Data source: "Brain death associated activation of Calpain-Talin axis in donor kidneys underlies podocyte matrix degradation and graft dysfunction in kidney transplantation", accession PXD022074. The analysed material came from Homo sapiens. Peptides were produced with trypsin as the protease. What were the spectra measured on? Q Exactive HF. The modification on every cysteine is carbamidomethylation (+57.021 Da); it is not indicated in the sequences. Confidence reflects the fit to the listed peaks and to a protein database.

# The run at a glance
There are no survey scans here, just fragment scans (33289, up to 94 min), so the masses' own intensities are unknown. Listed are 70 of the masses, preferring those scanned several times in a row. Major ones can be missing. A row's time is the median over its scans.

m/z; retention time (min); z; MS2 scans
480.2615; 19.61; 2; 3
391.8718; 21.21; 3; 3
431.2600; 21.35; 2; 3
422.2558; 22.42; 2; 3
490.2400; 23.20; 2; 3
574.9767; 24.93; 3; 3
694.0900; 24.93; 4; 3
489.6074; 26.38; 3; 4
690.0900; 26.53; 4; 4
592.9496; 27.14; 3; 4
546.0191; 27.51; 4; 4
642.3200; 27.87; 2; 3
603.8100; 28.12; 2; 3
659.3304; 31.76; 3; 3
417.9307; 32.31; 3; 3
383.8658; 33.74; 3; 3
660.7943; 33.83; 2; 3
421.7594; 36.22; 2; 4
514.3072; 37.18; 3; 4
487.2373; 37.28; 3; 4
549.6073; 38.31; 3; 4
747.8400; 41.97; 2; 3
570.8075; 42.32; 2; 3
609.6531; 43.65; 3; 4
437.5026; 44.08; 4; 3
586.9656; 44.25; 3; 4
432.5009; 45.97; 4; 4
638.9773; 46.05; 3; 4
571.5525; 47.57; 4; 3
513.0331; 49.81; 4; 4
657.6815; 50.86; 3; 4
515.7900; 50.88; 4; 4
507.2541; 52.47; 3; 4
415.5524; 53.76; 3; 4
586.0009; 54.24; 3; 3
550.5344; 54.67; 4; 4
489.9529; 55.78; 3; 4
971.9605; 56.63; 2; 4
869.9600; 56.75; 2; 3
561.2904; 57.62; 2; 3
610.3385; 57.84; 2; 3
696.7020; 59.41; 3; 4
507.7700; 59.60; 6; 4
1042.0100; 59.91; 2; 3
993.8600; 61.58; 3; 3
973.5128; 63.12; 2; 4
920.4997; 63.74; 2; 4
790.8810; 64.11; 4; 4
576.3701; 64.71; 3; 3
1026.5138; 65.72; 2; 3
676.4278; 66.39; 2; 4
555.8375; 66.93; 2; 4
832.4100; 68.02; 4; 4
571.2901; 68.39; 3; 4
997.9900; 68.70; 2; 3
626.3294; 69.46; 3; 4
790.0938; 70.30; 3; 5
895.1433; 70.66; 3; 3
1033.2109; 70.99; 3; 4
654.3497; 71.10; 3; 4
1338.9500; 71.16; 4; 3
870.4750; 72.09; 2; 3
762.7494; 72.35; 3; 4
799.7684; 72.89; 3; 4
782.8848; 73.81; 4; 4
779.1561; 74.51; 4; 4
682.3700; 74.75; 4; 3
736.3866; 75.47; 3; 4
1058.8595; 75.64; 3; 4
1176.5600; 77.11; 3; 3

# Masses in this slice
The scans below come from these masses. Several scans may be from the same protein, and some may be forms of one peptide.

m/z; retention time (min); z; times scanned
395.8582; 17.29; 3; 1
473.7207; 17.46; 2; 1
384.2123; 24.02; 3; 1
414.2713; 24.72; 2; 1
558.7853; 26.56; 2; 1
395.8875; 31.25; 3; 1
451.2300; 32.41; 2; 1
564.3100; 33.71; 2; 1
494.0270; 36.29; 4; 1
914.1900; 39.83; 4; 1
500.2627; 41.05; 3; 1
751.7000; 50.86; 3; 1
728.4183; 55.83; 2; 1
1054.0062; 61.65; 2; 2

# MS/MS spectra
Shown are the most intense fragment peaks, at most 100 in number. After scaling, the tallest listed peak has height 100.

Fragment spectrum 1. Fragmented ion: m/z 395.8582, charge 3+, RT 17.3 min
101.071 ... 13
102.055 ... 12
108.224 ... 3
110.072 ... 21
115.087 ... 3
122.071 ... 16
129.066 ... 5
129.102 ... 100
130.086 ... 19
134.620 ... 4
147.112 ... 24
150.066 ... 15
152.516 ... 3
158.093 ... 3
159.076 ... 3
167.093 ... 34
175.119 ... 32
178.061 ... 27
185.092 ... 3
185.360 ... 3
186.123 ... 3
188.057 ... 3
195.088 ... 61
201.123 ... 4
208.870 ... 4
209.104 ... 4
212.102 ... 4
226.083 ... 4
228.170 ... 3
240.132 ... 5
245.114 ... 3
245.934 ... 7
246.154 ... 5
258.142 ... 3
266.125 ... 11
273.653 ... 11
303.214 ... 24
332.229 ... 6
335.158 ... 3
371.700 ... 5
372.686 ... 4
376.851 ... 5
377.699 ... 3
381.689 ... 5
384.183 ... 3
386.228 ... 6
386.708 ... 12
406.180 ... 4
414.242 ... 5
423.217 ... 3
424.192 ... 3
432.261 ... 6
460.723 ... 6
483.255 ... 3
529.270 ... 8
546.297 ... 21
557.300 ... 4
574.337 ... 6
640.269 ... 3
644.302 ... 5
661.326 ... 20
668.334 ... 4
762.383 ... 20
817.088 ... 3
Fragment matches:
b2	195.09
a2	167.09
y1	175.12
y2	303.21
imm(H)	110.07
y4	546.30
y5	661.33
int. AG-CO	101.07
imm(E)	102.06
y4²⁺	273.65
b3	266.13
y4-NH3	529.27
y3	432.26
y8²⁺	460.72
y5-NH3	644.30
y10³⁺	376.85
y6²⁺	381.69
int. AG	129.07
y3-H2O	414.24
int. EK-H2O	240.13
int. HA	209.10
y6-H2O²⁺	372.69
b5-H2O	406.18
int. EK	258.14
y1-NH3	158.09
b5	424.19
b7	640.27
int. GT	159.08
Plausible peptides:
1. GHAGTTDNEKR [very strong, 99%]
Source protein: Myosin light chain kinase, smooth muscle (MYLK, Q15746)

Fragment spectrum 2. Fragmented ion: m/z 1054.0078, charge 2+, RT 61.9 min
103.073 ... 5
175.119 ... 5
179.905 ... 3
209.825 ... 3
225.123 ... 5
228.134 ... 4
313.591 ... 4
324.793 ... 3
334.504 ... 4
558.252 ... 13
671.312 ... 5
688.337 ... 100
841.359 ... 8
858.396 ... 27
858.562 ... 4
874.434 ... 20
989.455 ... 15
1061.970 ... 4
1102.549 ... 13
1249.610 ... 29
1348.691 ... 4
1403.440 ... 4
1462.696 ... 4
Fragment matches:
y6	688.34
y11	1249.61
b8	858.40
y8	874.43
y9	989.46
b5	558.25
y10	1102.55
y6-NH3	671.31
y1	175.12
b2-H2O	225.12
int. LN	228.13
y12	1348.69
Plausible peptides:
1. (ac)-SLNNSSNVFLDSVPSNTNR [strong, 90%]
Source protein: Solute carrier family 12 member 1 (SLC12A1, Q13621)

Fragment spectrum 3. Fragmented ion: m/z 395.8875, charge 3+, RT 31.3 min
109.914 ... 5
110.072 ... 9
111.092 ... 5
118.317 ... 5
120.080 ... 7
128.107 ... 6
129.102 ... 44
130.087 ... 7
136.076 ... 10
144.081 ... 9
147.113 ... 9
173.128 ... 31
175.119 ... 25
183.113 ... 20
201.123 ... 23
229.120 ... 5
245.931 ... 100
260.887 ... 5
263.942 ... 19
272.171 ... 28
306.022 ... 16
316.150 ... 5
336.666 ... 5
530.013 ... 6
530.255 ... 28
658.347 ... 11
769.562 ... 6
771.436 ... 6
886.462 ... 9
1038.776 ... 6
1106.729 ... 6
Fragment matches:
a2	173.13
y4	530.26
y2	272.17
y1	175.12
b2	201.12
b2-H2O	183.11
y5	658.35
y7	886.46
y6	771.44
int. TVD	316.15
Plausible peptides:
1. VTVDLKEEPR [very strong, 99%]
Source protein: Myotubularin-related protein 13 (SBF2, Q86WG5)

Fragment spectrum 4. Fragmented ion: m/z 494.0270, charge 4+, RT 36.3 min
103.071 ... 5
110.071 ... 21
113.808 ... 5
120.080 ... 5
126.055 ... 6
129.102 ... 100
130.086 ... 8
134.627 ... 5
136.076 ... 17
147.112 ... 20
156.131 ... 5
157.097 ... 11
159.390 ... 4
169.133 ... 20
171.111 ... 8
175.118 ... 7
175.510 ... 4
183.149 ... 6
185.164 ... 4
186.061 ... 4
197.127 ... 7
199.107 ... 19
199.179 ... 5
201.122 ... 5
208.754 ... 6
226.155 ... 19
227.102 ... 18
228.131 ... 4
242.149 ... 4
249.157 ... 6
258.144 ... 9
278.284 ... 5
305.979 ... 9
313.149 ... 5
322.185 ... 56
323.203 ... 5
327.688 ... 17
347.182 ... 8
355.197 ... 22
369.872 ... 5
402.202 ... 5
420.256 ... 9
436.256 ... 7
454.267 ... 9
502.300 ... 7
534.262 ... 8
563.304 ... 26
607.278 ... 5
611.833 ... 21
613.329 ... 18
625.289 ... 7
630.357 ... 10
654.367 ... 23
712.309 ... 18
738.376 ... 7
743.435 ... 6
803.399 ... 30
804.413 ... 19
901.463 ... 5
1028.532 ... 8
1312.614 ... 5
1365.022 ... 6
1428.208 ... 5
Fragment matches:
y2	322.19
y7	803.40
y10²⁺	563.30
int. PEK	355.20
y11²⁺	611.83
b2	199.11
int. VPEK	454.27
int. PPPK	420.26
y9	1028.53
a2	171.11
y4	534.26
y1	175.12
int. PPK	323.20
imm(F)	120.08
y7²⁺	402.20
Plausible peptides:
1. TPVPEKVPPPKPATPDFR [strong, 90%]
Source protein: Myosin light chain kinase, smooth muscle (MYLK, Q15746)

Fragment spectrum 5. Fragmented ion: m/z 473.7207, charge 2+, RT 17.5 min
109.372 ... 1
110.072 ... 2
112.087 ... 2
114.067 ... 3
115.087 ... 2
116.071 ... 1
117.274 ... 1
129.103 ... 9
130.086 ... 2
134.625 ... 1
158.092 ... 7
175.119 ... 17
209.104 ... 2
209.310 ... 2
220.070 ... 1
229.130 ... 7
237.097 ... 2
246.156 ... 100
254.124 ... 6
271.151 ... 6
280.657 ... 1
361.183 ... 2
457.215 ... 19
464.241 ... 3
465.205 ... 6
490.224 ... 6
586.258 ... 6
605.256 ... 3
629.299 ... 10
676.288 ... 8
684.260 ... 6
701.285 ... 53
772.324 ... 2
Fragment matches:
y2	246.16
b6	701.29
b4	457.22
y1	175.12
y6	676.29
y2-NH3	229.13
y1-NH3	158.09
b5	586.26
y4	490.22
b6-NH3	684.26
b2	271.15
precursor-NH3²⁺	465.21
b2-NH3	254.12
y5	605.26
b7	772.32
imm(R-NH3)	112.09
y3	361.18
Plausible peptides:
1. NRADEDAR [very strong, 99%]
Source protein: Nuclear pore complex protein Nup205 (NUP205, Q92621)

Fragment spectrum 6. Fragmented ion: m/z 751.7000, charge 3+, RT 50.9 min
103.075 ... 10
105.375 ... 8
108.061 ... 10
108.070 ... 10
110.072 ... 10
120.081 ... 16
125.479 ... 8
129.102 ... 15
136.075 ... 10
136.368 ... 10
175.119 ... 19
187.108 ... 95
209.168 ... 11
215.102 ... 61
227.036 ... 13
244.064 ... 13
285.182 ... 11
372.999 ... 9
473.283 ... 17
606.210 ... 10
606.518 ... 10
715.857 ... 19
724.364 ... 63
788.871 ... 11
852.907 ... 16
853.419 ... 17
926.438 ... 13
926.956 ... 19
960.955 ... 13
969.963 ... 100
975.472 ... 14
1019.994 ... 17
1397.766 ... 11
Fragment matches:
y17²⁺	969.96
a2	187.11
y13²⁺	724.36
b2	215.10
y1	175.12
y13-NH3²⁺	715.86
y4	473.28
imm(F)	120.08
y15²⁺	852.91
y16²⁺	926.44
y17-H2O²⁺	960.96
Plausible peptides:
1. DVVSFEQPEFSVSRGDQVAR as its M+1 isotope [moderate, 75%]
2. DVVSFEQ(deam)PEFSVSRGDQVAR [very weak, 5%]
Source protein: Integrin beta-4 (ITGB4, P16144), if the peptide is right

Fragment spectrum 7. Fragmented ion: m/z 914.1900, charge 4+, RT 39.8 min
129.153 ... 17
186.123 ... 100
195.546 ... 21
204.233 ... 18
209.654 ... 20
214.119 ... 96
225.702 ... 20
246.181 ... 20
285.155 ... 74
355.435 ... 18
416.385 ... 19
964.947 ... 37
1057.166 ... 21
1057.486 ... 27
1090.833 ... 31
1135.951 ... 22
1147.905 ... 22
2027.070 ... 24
Fragment matches:
a2	186.12
b2	214.12
b3	285.16
y18²⁺	964.95
y2	246.18
Plausible peptides:
1. NVAVTPSSADRVANGDGIPGDEQAENKEDDQAGVVK as its M+1 isotope [very weak, 30%]
2. NVAVTPSSADRVAN(deam)GDGIPGDEQAENKEDDQAGVVK [very weak, 25%]
Source protein: Solute carrier family 12 member 1 (SLC12A1, Q13621), if the peptide is right

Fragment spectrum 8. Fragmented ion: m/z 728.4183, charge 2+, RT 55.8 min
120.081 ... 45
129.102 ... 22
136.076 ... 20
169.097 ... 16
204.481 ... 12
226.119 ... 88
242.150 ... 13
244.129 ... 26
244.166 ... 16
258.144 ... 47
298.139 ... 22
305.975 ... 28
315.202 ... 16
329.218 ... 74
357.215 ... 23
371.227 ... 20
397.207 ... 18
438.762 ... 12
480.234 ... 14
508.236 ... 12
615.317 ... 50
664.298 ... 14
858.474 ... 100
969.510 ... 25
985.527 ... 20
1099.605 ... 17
Fragment matches:
y8	858.47
b3-H2O	226.12
a4	329.22
int. PAEVFA	615.32
int. SGL	258.14
imm(F)	120.08
b3	244.13
y9-NH3	969.51
b4	357.22
y1-H2O	129.10
int. PAE	298.14
int. SGLI	371.23
int. PAEV	397.21
y10	1099.61
y2	244.17
b2-H2O	169.10
y3	315.20
int. IQ	242.15
Plausible peptides:
1. VSGLIQPAEVFAPK [strong, 90%]
Source protein: Myotubularin-related protein 13 (SBF2, Q86WG5)

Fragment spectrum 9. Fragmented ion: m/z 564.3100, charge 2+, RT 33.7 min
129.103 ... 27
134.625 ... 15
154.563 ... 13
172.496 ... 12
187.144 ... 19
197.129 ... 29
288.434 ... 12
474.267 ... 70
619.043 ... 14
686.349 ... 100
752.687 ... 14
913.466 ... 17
Fragment matches:
y6	686.35
y4	474.27
b2-H2O	197.13
a2	187.14
y9	913.47
Plausible peptides:
1. LTAGVPDTPTR [moderate, 65%]
Source protein: Integrin beta-4 (ITGB4, P16144), if the peptide is right

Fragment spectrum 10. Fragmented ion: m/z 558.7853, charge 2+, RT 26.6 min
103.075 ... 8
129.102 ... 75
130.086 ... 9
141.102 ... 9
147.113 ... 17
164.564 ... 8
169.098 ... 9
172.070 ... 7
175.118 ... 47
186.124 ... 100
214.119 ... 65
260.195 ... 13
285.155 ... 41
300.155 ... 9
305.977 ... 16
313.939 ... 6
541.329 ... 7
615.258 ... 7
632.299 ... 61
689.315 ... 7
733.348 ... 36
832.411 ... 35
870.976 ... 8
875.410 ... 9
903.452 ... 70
Fragment matches:
a2	186.12
y9	903.45
b2	214.12
y6	632.30
y1	175.12
b3	285.16
y7	733.35
y8	832.41
Plausible peptides:
1. NVAVTPSSADR [very strong, 99%]
Source protein: Solute carrier family 12 member 1 (SLC12A1, Q13621)

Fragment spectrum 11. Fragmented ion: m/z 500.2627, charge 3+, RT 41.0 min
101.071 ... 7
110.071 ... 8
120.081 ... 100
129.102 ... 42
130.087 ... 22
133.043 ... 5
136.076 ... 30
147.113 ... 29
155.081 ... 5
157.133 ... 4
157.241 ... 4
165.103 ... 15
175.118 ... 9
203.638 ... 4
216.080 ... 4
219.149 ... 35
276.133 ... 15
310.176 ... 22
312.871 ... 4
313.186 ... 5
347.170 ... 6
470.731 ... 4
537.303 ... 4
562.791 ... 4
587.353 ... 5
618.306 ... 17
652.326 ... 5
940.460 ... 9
Fragment matches:
imm(F)	120.08
y1-H2O	129.10
a2	219.15
imm(Y)	136.08
y1	147.11
y1-NH3	130.09
y2	310.18
y10-NH3²⁺	618.31
int. FQ	276.13
y7	940.46
imm(Q)	101.07
int. FQA	347.17
y5	652.33
imm(C(cam))	133.04
int. QAL	313.19
y4	537.30
y9²⁺	562.79
y7²⁺	470.73
Plausible peptides:
1. VFQALCKDNIYK [very strong, 99%]
Source protein: Solute carrier family 12 member 1 (SLC12A1, Q13621)

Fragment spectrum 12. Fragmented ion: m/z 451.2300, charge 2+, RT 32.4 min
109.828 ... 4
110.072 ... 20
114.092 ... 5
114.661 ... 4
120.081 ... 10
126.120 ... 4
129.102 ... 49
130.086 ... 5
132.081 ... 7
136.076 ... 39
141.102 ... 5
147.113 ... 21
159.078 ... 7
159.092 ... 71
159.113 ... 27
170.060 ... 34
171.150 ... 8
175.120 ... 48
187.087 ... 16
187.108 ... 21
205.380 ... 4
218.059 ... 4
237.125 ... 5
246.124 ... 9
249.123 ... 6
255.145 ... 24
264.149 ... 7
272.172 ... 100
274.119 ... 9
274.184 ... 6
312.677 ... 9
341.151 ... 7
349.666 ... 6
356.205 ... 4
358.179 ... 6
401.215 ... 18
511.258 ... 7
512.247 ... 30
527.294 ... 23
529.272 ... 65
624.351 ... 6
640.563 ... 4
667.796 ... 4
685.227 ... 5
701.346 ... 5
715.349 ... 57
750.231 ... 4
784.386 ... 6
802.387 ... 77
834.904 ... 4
Fragment matches:
y2	272.17
y6	802.39
imm(W)	159.09
y4	529.27
y5	715.35
y1	175.12
y4-NH3	512.25
a2	159.11
y2-NH3	255.15
b2	187.11
y3	401.22
int. SW-CO	246.12
int. SW	274.12
y4-H2O	511.26
y5-NH3²⁺	349.67
y5²⁺	358.18
y6-H2O	784.39
Plausible peptides:
1. VSWQEPR [very strong, 99%]
Source protein: Integrin beta-4 (ITGB4, P16144)

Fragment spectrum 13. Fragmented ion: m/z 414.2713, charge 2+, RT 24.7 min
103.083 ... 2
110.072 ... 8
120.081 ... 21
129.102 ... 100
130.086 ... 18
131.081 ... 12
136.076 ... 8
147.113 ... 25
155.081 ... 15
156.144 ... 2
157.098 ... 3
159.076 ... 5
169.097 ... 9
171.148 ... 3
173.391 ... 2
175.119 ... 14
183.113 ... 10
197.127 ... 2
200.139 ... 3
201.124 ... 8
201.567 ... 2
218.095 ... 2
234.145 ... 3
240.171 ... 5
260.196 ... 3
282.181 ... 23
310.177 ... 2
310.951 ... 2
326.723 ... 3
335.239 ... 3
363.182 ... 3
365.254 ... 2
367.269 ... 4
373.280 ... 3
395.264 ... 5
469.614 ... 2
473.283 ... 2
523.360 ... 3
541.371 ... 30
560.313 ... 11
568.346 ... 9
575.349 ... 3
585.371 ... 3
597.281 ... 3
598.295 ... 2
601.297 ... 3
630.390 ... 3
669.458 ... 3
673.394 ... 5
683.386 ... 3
Fragment matches:
y1-H2O	129.10
y5	541.37
y1	147.11
int. PAL	282.18
y1-NH3	130.09
a2	131.08
b6	568.35
int. PALL	395.26
b2	159.08
y6	669.46
y3	373.28
y6-NH3²⁺	326.72
y2	260.20
y6²⁺	335.24
Plausible peptides:
1. SAKPALLK [very strong, 99%]
Source protein: Integrin beta-4 (ITGB4, P16144)

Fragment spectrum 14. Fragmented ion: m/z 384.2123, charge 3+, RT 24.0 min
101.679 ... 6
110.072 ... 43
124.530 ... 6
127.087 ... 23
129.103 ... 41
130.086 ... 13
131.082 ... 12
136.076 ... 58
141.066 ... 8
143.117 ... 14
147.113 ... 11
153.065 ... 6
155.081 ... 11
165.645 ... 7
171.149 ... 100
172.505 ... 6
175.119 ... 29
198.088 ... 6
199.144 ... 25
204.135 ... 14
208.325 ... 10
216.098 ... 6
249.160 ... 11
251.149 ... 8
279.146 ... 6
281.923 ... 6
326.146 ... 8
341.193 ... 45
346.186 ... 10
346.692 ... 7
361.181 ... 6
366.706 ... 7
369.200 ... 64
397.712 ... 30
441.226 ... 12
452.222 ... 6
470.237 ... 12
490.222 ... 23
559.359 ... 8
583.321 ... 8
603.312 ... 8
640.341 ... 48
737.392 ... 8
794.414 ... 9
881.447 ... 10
Fragment matches:
a2	171.15
y7²⁺	369.20
y6	640.34
y3	341.19
imm(H)	110.07
y1-H2O	129.10
y8²⁺	397.71
b2	199.14
int. GP-CO	127.09
y2	204.14
y1-NH3	130.09
y9²⁺	441.23
y4	470.24
y1	147.11
int. GP	155.08
y9	881.45
y8	794.41
y7	737.39
y5	583.32
y4-H2O	452.22
int. ASG-H2O	198.09
int. ASG	216.10
Plausible peptides:
1. VVASGPGLEHGK [very strong, 99%]
Source protein: Filamin-B (FLNB, O75369)

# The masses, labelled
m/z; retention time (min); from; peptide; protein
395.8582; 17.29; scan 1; GHAGTTDNEKR; MYLK
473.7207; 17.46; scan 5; NRADEDAR; NUP205
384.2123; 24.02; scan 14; VVASGPGLEHGK; FLNB
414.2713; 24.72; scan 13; SAKPALLK; ITGB4
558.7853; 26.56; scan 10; NVAVTPSSADR; SLC12A1
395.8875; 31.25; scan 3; VTVDLKEEPR; SBF2
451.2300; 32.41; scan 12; VSWQEPR; ITGB4
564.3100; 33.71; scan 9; LTAGVPDTPTR (uncertain); ITGB4, if the peptide is right
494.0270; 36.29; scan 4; TPVPEKVPPPKPATPDFR; MYLK
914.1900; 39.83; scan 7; NVAVTPSSADRVANGDGIPGDEQAENKEDDQAGVVK as its M+1 isotope (only a guess); SLC12A1, if the peptide is right
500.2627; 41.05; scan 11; VFQALCKDNIYK; SLC12A1
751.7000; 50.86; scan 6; DVVSFEQPEFSVSRGDQVAR as its M+1 isotope (uncertain); ITGB4, if the peptide is right
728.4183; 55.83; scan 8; VSGLIQPAEVFAPK; SBF2
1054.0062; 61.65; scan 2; (ac)-SLNNSSNVFLDSVPSNTNR; SLC12A1

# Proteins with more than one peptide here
- Scans 1 and 4: 2 peptides of Myosin light chain kinase, smooth muscle (MYLK, Q15746). These scans cover residues 965-982 and 1080-1090 of its 1914 residues.
- Scans 2, 10 and 11: 3 peptides of Solute carrier family 12 member 1 (SLC12A1, Q13621). These scans cover residues 2-20, 141-151 and 518-529 of its 1099 residues. Scan 7 may belong here too.
- Scans 3 and 8: 2 peptides of Myotubularin-related protein 13 (SBF2, Q86WG5). These scans cover residues 106-119 and 1667-1676 of its 1849 residues.
- Scans 12 and 13: 2 peptides of Integrin beta-4 (ITGB4, P16144). These scans cover residues 893-900 and 1546-1552 of its 1822 residues. Scans 6 and 9 may belong here too.